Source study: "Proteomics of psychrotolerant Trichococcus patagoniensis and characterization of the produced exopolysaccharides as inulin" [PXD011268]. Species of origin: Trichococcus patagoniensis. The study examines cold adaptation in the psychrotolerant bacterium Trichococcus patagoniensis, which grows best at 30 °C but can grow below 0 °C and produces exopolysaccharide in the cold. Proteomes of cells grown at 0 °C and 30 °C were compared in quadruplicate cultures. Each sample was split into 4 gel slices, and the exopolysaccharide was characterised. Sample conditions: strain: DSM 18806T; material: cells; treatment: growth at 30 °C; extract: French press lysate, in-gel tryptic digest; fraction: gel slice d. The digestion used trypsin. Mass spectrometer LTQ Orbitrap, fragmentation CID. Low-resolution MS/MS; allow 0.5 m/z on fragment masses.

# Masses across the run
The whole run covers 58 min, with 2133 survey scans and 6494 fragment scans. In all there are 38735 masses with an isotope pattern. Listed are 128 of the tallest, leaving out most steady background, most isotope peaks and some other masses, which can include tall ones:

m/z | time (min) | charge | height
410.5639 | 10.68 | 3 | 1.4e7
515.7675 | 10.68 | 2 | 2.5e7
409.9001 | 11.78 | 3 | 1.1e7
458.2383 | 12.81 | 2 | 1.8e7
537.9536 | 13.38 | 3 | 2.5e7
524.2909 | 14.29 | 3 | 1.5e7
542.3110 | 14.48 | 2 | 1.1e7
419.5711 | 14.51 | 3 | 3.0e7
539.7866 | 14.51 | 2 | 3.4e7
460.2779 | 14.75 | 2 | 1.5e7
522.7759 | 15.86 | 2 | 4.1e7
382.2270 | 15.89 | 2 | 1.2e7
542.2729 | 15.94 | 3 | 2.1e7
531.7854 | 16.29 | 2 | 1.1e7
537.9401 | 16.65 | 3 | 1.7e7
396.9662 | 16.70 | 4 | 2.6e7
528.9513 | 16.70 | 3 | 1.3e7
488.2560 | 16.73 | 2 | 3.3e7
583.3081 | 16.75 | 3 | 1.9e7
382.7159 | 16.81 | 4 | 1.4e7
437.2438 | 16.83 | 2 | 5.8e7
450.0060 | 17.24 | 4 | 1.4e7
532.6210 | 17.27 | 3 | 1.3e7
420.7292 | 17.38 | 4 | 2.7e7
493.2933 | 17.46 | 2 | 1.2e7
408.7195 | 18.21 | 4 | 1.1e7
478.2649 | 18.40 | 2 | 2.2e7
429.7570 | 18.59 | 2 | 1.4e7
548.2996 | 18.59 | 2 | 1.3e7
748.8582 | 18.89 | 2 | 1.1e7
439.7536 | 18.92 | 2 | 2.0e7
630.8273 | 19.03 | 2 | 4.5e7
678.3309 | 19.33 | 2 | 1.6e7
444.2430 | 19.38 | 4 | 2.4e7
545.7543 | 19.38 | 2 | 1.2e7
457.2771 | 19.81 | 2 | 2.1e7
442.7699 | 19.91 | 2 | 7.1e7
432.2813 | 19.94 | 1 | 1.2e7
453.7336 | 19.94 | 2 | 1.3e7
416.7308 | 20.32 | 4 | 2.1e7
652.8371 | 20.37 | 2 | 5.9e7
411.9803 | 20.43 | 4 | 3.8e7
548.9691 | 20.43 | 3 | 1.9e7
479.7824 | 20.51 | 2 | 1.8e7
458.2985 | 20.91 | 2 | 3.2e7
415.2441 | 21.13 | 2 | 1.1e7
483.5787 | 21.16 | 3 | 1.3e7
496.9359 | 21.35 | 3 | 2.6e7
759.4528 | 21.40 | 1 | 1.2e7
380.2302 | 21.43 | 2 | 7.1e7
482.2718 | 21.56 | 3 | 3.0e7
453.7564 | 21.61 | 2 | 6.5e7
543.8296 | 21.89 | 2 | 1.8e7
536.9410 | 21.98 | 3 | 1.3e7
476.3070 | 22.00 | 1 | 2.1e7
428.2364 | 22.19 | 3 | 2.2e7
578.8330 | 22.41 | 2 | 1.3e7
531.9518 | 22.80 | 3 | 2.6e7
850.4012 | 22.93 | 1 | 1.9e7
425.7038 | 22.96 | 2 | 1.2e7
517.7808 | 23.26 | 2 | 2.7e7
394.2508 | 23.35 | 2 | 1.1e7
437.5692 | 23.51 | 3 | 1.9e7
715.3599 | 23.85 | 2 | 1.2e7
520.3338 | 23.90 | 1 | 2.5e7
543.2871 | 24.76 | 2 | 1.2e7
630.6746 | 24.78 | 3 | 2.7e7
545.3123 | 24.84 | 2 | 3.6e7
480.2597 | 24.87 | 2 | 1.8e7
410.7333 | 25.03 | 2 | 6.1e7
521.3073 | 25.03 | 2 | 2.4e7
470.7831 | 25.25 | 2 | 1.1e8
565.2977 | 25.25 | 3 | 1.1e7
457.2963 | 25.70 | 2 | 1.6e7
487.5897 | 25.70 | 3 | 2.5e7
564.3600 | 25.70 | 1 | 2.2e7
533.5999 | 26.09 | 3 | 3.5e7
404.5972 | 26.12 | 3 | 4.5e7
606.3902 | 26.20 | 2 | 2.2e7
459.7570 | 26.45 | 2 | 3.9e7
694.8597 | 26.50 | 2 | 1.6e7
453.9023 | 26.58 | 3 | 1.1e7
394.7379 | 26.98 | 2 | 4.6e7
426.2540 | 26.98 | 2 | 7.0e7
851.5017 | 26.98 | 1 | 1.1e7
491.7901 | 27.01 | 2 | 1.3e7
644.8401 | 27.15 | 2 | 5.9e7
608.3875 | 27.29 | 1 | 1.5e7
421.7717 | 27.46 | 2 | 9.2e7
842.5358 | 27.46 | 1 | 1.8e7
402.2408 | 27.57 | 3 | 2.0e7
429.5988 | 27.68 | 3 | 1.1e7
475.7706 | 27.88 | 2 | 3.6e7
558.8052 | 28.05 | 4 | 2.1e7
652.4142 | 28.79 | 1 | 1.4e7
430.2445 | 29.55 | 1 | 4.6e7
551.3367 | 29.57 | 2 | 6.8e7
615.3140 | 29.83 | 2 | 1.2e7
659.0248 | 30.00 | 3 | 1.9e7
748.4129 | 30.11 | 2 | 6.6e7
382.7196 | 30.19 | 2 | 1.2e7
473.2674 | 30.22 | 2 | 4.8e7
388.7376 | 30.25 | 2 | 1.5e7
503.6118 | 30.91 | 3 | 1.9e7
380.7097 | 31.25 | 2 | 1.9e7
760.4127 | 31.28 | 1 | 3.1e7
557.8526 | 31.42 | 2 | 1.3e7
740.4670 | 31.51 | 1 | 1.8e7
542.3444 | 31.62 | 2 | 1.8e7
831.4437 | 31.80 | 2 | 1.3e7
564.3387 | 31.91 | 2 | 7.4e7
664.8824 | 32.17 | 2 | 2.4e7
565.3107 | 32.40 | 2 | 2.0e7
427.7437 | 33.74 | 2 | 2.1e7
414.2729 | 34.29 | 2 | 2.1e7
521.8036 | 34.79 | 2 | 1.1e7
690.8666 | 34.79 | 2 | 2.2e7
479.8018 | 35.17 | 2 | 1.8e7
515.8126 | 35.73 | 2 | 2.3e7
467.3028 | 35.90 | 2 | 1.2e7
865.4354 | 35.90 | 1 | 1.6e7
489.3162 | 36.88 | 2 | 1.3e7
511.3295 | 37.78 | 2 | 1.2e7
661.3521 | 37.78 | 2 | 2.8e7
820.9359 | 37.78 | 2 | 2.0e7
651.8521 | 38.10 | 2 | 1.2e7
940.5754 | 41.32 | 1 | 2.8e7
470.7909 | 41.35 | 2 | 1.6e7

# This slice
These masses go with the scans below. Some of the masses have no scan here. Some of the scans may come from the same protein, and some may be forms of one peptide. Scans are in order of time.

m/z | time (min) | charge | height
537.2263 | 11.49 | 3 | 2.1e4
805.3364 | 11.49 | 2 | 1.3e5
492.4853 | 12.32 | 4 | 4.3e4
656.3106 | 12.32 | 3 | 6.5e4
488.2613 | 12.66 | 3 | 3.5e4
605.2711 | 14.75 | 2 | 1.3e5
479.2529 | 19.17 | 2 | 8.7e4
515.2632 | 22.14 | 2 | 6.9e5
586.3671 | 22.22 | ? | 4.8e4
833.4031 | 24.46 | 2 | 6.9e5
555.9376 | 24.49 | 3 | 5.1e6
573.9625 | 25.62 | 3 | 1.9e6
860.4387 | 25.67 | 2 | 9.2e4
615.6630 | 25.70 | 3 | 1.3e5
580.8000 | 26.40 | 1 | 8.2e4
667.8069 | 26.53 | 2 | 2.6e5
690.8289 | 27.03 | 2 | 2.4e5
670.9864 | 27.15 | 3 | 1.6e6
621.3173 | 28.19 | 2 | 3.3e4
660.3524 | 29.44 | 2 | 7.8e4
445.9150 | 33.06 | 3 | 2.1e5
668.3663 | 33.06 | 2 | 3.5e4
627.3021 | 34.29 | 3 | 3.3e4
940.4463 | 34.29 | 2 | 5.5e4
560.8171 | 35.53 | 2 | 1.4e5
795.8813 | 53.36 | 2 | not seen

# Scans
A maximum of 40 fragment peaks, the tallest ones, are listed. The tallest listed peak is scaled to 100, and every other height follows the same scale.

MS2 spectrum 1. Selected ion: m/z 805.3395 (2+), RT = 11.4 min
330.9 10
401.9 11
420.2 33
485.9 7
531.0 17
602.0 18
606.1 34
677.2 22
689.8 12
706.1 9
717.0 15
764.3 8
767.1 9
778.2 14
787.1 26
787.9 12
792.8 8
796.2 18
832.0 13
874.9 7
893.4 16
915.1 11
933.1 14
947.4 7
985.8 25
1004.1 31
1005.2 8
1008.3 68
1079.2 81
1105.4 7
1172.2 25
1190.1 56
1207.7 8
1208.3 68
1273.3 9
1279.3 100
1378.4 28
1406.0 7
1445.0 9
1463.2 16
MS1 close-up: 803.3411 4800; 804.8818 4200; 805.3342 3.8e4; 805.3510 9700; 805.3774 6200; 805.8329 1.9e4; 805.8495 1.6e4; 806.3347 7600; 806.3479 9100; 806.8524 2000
Peptide candidates:
1. AC[Carbamidomethyl]VAEADDTAGETDGK	near certain
From: Transcription-repair-coupling factor (mfd, A0A2T5IPB0)
Annotated peaks: b3 = 330.9 | b4 = 401.9 | y4 = 420.2 | b5 = 531.0 | b6 = 602.0 | y6 = 606.1 | y7 = 677.2 | y14(2+) = 689.8 | b7 = 717.0 | y8 = 778.2 | precursor-H2O(2+) = 796.2 | b8 = 832.0 | y9 = 893.4 | b9-H2O = 915.1 | b9 = 933.1 | b10 = 1004.1 | b10 M+1 = 1005.2 | y10 = 1008.3 | y11 = 1079.2 | b12-H2O = 1172.2 | b12 = 1190.1 | y12 = 1208.3 | b13-H2O = 1273.3 | y13 = 1279.3 | y14 = 1378.4 | b14 = 1406.0 | b15 = 1463.2

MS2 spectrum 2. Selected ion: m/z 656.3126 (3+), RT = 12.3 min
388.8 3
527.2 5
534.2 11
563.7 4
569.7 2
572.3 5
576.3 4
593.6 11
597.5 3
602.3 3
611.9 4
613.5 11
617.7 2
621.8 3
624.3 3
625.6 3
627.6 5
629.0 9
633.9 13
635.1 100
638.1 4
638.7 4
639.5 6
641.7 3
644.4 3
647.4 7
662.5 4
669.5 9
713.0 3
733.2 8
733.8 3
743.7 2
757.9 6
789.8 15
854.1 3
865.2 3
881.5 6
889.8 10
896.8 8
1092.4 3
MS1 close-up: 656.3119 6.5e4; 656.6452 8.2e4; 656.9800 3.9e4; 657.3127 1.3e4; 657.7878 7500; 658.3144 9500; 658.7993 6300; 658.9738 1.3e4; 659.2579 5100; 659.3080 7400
Peptide candidates:
1. STAEIKADM[Oxidation]ENVKPM[Oxidation]DR	near certain
From: Transcription-repair-coupling factor (mfd, A0A2T5IPB0)
Annotated peaks: y4 = 534.2 | y9(2+) = 576.3 | y15(3+) = 593.6 | b6-NH3 = 613.5 | y10(2+) = 633.9 | y5 = 662.5 | y11(2+) = 669.5 | y12(2+) = 733.2 | y13(2+) = 789.8 | y15(2+) = 889.8 | b16(2+) = 896.8 | b10 = 1092.4

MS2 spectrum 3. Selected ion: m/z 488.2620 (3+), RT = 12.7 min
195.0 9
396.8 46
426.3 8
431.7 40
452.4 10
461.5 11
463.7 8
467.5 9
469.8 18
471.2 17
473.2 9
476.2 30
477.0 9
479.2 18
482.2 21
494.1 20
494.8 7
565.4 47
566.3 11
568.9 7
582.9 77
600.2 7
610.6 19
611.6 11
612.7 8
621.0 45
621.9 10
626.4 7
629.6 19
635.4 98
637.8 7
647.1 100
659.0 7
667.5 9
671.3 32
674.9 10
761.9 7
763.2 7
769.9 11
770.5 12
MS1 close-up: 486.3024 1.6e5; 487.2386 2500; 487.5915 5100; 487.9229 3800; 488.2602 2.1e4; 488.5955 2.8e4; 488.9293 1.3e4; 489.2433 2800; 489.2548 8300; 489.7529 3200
Peptide candidates:
1. GIKNEEVKASMTR	near certain
From: Transcription-repair-coupling factor (mfd, A0A2T5IPB0)
Annotated peaks: y7(2+) or b11(3+) = 396.8 | y11(3+) = 431.7 | y8-H2O(2+) = 452.4 | y8(2+) = 461.5 | y4 = 494.1 | y5 = 565.4 | y5 M+1 = 566.3 | y10(2+) = 582.9 | y11-H2O(2+) = 637.8 | y11(2+) = 647.1 | b6 = 671.3 | b7 = 770.5

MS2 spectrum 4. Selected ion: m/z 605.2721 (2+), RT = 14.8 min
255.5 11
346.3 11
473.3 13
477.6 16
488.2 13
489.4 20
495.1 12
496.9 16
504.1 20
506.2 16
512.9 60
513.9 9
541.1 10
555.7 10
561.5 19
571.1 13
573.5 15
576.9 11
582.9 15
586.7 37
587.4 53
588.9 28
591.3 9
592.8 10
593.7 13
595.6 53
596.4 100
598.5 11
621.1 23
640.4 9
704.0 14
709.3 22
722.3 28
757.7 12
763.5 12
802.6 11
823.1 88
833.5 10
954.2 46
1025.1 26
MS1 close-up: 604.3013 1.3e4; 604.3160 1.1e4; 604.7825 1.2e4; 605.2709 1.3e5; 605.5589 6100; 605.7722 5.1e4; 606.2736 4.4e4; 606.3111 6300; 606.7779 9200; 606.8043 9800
Peptide candidates:
1. AIAMTTDC[Carbamidomethyl]NGR	near certain
From: Phosphoribosylformylglycinamidine synthase subunit PurL (purL, A0A2T5IIH5)
Annotated peaks: y8(2+) = 477.6 | b5 = 488.2 | y4 = 506.2 | y9(2+) = 512.9 | b6-H2O = 571.1 | precursor-H2O(2+) = 596.4 | y5 = 621.1 | y6 = 722.3 | y7 = 823.1 | y8 = 954.2 | y9 = 1025.1

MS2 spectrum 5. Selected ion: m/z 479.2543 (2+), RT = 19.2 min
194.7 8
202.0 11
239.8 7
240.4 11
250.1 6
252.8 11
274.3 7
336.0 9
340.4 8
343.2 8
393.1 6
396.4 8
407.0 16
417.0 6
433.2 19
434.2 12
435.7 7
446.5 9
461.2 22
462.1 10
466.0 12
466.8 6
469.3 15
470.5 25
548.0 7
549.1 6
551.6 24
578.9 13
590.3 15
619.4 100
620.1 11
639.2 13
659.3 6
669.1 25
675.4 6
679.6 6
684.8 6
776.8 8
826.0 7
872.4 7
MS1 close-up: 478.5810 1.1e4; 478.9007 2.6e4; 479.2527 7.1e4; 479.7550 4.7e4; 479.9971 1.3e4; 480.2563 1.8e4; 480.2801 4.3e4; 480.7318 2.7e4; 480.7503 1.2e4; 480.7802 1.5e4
Peptide candidates:
1. MFKYNVR	very likely
From: Ribosome hibernation promoting factor (hpf, A0A2T5IMJ6)
Annotated peaks: y2 = 274.3 | y5(2+) = 340.4 | b3 = 407.0 | precursor-H2O(2+) = 470.5 | y5 = 679.6

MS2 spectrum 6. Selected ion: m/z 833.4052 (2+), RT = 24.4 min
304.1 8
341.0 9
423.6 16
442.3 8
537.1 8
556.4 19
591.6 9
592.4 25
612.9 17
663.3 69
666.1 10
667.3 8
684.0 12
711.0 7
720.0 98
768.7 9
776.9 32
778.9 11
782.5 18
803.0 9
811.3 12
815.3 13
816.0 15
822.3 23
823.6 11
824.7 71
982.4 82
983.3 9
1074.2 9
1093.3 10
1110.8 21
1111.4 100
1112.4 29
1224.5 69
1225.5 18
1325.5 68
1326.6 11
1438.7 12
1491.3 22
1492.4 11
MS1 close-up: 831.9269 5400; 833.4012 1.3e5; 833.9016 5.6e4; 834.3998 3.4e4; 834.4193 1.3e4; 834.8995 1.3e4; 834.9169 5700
Peptide candidates:
1. LNITLEC[Carbamidomethyl]TEC[Carbamidomethyl]KER	near certain
From: Large ribosomal subunit protein bL33 (rpmG, A0A2T5ILD9)
Annotated peaks: y2 = 304.1 | b3 = 341.0 | b4 = 442.3 | b5-H2O = 537.1 | y8(2+) = 556.4 | y4 = 592.4 | y9(2+) = 612.9 | y10(2+) = 663.3 | y11-H2O(2+) = 711.0 | y11(2+) = 720.0 | y12(2+) = 776.9 | y6 = 822.3 | precursor-H2O(2+) = 824.7 | y7 = 982.4 | y7 M+1 = 983.3 | y8 = 1111.4 | y8 M+1 = 1112.4 | y9 = 1224.5 | y9 M+1 = 1225.5 | y10 = 1325.5 | y10 M+1 = 1326.6 | y11 = 1438.7

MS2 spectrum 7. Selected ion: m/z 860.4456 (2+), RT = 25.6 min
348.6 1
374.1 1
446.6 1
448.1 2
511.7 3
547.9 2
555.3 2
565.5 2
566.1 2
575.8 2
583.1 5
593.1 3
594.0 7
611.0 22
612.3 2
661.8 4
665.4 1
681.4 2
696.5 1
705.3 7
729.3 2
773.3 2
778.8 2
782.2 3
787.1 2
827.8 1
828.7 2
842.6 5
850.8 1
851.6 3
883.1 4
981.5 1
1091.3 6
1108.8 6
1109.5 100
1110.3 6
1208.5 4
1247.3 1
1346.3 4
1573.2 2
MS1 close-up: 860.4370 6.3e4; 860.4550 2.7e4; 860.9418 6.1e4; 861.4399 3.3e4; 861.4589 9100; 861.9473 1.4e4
Peptide candidates:
1. YFSNVPETTAHVNLK	near certain
From: Ribosome hibernation promoting factor (hpf, A0A2T5IMJ6)
Annotated peaks: y10(2+) = 555.3 | a5 = 583.1 | b5-NH3 = 594.0 | b5 = 611.0 | y12(2+) = 661.8 | y13(2+) = 705.3 | y7 = 782.2 | y8 = 883.1 | y10-H2O = 1091.3 | y10 = 1109.5 | y11 = 1208.5 | b11 = 1247.3 | b12 = 1346.3

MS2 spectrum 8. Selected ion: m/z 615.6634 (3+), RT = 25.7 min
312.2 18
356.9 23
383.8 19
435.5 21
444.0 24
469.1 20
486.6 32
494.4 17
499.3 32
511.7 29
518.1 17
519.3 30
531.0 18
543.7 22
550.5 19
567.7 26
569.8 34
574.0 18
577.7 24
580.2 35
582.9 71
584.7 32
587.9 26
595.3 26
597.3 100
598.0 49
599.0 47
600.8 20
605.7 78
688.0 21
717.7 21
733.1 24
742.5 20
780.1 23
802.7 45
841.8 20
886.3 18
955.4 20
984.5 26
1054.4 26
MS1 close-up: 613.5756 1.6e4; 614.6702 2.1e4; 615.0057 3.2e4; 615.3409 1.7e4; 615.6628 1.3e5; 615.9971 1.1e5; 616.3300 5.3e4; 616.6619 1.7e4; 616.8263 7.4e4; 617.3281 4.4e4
Peptide candidates: no peptide assigned

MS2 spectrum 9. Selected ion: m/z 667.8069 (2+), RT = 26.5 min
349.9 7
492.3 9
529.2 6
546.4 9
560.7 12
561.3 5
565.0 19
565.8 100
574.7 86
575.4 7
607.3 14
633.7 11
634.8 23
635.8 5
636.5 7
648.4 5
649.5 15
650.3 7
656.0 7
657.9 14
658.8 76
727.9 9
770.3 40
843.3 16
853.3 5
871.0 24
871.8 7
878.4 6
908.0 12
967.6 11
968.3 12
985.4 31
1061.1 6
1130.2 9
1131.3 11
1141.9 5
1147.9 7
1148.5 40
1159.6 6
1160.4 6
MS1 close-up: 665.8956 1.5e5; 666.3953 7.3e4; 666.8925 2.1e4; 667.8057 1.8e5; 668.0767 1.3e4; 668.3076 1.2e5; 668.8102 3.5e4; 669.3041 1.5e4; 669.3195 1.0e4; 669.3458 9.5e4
Peptide candidates:
1. SVYNTYDSMVR	near certain
From: Phosphoribosylformylglycinamidine synthase subunit PurL (purL, A0A2T5IIH5)
Annotated peaks: b3 = 349.9 | y4 = 492.3 | b5 = 565.0 | y9-H2O(2+) = 565.8 | y9(2+) = 574.7 | y5 = 607.3 | precursor-H2O(2+) = 658.8 | y6 = 770.3 | b7 = 843.3 | y7-H2O = 853.3 | y7 = 871.0 | y8-NH3 = 968.3 | y8 = 985.4 | y9-NH3 = 1131.3 | y9 = 1148.5

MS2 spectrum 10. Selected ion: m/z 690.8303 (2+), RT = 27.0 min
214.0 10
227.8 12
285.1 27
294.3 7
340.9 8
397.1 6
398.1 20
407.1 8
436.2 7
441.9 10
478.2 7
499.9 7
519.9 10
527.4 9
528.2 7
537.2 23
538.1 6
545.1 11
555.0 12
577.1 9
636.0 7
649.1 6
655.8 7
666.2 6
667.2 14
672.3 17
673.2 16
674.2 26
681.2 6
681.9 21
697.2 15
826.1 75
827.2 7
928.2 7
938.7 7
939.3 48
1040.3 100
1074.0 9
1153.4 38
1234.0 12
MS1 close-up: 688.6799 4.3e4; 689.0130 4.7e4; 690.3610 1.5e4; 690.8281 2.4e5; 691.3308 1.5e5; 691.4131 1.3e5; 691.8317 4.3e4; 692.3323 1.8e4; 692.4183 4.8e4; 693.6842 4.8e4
Against scan 6, the neutral mass is about 285.15 Da lighter. Shared peaks include scan 6's b3 and b4. Moved by the same mass: scan 6's y7 to 697.2 (y5 here), y8 to 826.1 (y6 here), y9 to 939.3 (y7 here), y10 to 1040.3 (y8 here), y11 to 1153.4 (y9 here).
Peptide candidates:
1. LNITLEC[Carbamidomethyl]TEC[Carbamidomethyl]K	near certain
From: Large ribosomal subunit protein bL33 (rpmG, A0A2T5ILD9)
Annotated peaks: b2 = 227.8 | b3 = 340.9 | y3 = 436.2 | b4 = 441.9 | y4-NH3 = 519.9 | y4 or b5-H2O = 537.2 | b5 = 555.0 | y9(2+) = 577.1 | b6-H2O = 666.2 | b6-NH3 = 667.2 | precursor-H2O(2+) = 681.9 | y5 = 697.2 | y6 = 826.1 | b8-NH3 = 928.2 | y7 = 939.3 | y8 = 1040.3 | y9 = 1153.4

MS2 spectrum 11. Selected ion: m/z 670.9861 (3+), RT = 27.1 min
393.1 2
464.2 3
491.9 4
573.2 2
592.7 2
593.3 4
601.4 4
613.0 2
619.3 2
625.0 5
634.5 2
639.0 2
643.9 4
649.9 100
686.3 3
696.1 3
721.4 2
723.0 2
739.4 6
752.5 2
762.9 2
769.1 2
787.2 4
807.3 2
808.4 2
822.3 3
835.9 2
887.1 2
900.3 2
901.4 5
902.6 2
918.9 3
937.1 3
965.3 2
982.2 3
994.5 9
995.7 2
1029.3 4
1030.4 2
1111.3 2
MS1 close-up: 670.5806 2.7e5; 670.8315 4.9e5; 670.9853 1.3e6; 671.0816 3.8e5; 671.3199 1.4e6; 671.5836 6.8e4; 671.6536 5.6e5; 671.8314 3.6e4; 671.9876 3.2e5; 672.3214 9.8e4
Against scan 6, this peptide measures about 345.14 Da heavier. Shared peaks include that scan's y6, y7 and y8. Shifted by that mass: scan 6's b3 to 686.3 (b5 here), b4 to 787.2 (b6 here).
Peptide candidates:
1. [Acetyl]-M[Oxidation]RLNITLEC[Carbamidomethyl]TEC[Carbamidomethyl]KER	very likely
From: Large ribosomal subunit protein bL33 (rpmG, A0A2T5ILD9)
Annotated peaks: y7(2+) = 491.9 | b4 = 573.2 | b5 = 686.3 | b6 = 787.2 | y6 = 822.3 | b7 = 900.3 | b14(2+) = 918.9 | y7 = 982.2 | b8 = 1029.3 | b8 M+1 = 1030.4 | y8 = 1111.3

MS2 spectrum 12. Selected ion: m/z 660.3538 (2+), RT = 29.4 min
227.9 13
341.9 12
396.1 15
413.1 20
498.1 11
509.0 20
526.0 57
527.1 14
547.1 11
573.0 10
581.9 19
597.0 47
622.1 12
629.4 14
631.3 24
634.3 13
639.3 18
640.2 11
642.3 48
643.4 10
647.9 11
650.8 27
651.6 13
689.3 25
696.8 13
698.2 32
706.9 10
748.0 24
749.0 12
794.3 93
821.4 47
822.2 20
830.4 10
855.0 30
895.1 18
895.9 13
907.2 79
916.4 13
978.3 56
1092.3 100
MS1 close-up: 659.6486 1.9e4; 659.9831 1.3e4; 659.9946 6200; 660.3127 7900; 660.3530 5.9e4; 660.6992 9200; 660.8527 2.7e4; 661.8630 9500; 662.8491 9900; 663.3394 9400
Peptide candidates:
1. NLNAIYNADLAK	very likely
From: Heliorhodopsin HeR (C8U37_10652, A0A2T5IM70)
Annotated peaks: b2 = 227.9 | b3 = 341.9 | b4-NH3 = 396.1 | b4 = 413.1 | a5 = 498.1 | b5-NH3 = 509.0 | b5 = 526.0 | b5 M+1 = 527.1 | y6 = 631.3 | b6 = 689.3 | y7 = 794.3 | y8 = 907.2 | y9 = 978.3 | y10 = 1092.3

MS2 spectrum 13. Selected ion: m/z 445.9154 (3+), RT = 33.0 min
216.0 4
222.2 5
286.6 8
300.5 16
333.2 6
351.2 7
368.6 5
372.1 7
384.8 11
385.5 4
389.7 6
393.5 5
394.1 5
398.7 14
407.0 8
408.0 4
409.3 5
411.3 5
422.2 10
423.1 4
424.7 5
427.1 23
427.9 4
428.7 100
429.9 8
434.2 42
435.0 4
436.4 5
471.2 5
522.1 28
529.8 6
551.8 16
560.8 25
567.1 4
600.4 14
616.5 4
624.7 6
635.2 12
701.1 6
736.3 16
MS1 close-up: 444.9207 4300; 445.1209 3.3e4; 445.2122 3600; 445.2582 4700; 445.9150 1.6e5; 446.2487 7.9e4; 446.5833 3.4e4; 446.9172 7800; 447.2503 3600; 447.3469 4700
Peptide candidates:
1. SQRVETLDFLK	near certain
From: Transcription-repair-coupling factor (mfd, A0A2T5IPB0)
Annotated peaks: b2 = 216.0 | b5(2+) = 300.5 | b6(2+) = 351.2 | b3 = 372.1 | b7-H2O(2+) = 398.7 | y3 = 407.0 | b4 = 471.2 | y4 = 522.1 | y9-H2O(2+) = 551.8 | y9(2+) = 560.8 | b5 = 600.4 | y10(2+) = 624.7 | y5 = 635.2 | b6 = 701.1 | y6 = 736.3

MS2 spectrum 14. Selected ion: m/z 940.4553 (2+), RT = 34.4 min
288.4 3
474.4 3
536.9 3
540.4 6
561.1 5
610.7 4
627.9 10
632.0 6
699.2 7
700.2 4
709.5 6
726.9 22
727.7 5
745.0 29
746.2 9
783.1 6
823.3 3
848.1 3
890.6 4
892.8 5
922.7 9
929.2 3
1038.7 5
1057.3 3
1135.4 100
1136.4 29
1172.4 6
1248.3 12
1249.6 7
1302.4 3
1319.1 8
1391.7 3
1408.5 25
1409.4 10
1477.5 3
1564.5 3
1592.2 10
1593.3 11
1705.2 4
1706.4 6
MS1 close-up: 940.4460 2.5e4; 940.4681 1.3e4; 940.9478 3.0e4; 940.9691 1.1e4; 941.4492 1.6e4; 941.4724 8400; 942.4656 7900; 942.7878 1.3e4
Peptide candidates:
1. VSEGVC[Carbamidomethyl]LPSQDFSADIR	near certain
From: Transcription-repair-coupling factor (mfd, A0A2T5IPB0)
Annotated peaks: y5 = 561.1 | b6 = 632.0 | b7-H2O = 726.9 | b7 = 745.0 | b7 M+1 = 746.2 | y7 = 823.3 | b9 = 929.2 | b10 = 1057.3 | y10 = 1135.4 | y10 M+1 = 1136.4 | b11 = 1172.4 | y11 = 1248.3 | b12-NH3 = 1302.4 | y12 = 1408.5 | y12 M+1 = 1409.4 | b14 = 1477.5

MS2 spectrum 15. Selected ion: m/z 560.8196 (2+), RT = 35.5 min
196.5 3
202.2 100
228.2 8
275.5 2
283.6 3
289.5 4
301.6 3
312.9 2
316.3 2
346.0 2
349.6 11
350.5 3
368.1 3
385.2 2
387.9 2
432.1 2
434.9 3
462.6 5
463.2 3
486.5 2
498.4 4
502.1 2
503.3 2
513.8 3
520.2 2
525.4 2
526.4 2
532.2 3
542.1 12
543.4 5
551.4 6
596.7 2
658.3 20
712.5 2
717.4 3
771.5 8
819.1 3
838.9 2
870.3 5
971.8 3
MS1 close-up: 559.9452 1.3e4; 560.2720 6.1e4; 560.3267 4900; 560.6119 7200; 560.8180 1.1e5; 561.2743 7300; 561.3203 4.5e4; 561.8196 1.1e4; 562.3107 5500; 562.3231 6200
Peptide candidates:
1. YSVIPVLDSK	near certain
From: CBS domain protein (C8U37_109120, A0A2T5IKK1)
Annotated peaks: b4 = 463.2 | b5-H2O = 542.1 | y6 = 658.3 | y7 = 771.5

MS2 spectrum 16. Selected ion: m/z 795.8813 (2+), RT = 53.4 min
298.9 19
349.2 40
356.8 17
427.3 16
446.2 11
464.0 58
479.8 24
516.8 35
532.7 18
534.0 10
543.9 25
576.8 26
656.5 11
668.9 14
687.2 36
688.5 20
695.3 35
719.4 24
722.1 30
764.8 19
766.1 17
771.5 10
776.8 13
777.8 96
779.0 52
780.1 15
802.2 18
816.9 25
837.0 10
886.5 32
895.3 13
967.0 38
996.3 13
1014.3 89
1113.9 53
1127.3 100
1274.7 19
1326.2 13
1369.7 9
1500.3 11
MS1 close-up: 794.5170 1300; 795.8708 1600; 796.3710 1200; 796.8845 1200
Peptide candidates:
1. TTNFIQDFFDNTK	near certain
From: Diadenylate cyclase (dacA, A0A2T5INX1)
Annotated peaks: b3-H2O = 298.9 | b4-H2O = 446.2 | b4 = 464.0 | b5 = 576.8 | b6-H2O = 687.2 | y11(2+) = 695.3 | b7-H2O = 802.2 | y7 = 886.5 | b8 = 967.0 | y8-H2O = 996.3 | y8 = 1014.3 | y9 = 1127.3

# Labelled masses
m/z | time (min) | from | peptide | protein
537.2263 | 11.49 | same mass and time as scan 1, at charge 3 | AC[Carbamidomethyl]VAEADDTAGETDGK | mfd
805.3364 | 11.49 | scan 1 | AC[Carbamidomethyl]VAEADDTAGETDGK | mfd
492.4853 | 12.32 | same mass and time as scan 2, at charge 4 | STAEIKADM[Oxidation]ENVKPM[Oxidation]DR | mfd
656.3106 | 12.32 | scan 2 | STAEIKADM[Oxidation]ENVKPM[Oxidation]DR | mfd
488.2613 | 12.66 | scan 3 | GIKNEEVKASMTR | mfd
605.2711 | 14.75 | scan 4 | AIAMTTDC[Carbamidomethyl]NGR | purL
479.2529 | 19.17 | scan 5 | MFKYNVR | hpf
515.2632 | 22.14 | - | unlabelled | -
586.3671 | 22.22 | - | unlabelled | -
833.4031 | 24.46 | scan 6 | LNITLEC[Carbamidomethyl]TEC[Carbamidomethyl]KER | rpmG
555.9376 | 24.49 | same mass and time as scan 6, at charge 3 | LNITLEC[Carbamidomethyl]TEC[Carbamidomethyl]KER | rpmG
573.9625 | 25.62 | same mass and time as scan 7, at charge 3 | YFSNVPETTAHVNLK | hpf
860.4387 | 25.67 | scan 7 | YFSNVPETTAHVNLK | hpf
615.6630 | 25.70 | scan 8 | unlabelled | -
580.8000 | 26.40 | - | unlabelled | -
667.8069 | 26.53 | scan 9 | SVYNTYDSMVR | purL
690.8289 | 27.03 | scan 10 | LNITLEC[Carbamidomethyl]TEC[Carbamidomethyl]K | rpmG
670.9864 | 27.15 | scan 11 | [Acetyl]-M[Oxidation]RLNITLEC[Carbamidomethyl]TEC[Carbamidomethyl]KER | rpmG
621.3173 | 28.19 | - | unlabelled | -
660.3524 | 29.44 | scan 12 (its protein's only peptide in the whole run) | NLNAIYNADLAK | Heliorhodopsin HeR (A0A2T5IM70) (rests on one peptide)
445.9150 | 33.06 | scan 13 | SQRVETLDFLK | mfd
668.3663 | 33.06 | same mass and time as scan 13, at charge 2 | SQRVETLDFLK | mfd
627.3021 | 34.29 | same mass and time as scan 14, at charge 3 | VSEGVC[Carbamidomethyl]LPSQDFSADIR | mfd
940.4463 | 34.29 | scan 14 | VSEGVC[Carbamidomethyl]LPSQDFSADIR | mfd
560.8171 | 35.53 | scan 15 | YSVIPVLDSK | CBS domain protein (A0A2T5IKK1)
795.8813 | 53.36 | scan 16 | TTNFIQDFFDNTK | dacA

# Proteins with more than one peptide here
- Scans 1, 2, 3, 13 and 14: 5 peptides of Transcription-repair-coupling factor (mfd, A0A2T5IPB0). These scans cover residues 100-110, 252-264, 333-349, 629-645 and 1163-1178 of its 1178 residues.
- Scans 4 and 9: 2 peptides of Phosphoribosylformylglycinamidine synthase subunit PurL (purL, A0A2T5IIH5). These scans cover residues 427-437 and 459-469 of its 742 residues.
- Scans 5 and 7: 2 peptides of Ribosome hibernation promoting factor (hpf, A0A2T5IMJ6). These scans cover residues 1-7 and 31-45 of its 185 residues.
- Scans 6, 10 and 11: 3 peptides of Large ribosomal subunit protein bL33 (rpmG, A0A2T5ILD9). These scans cover residues 1-15 of its 49 residues.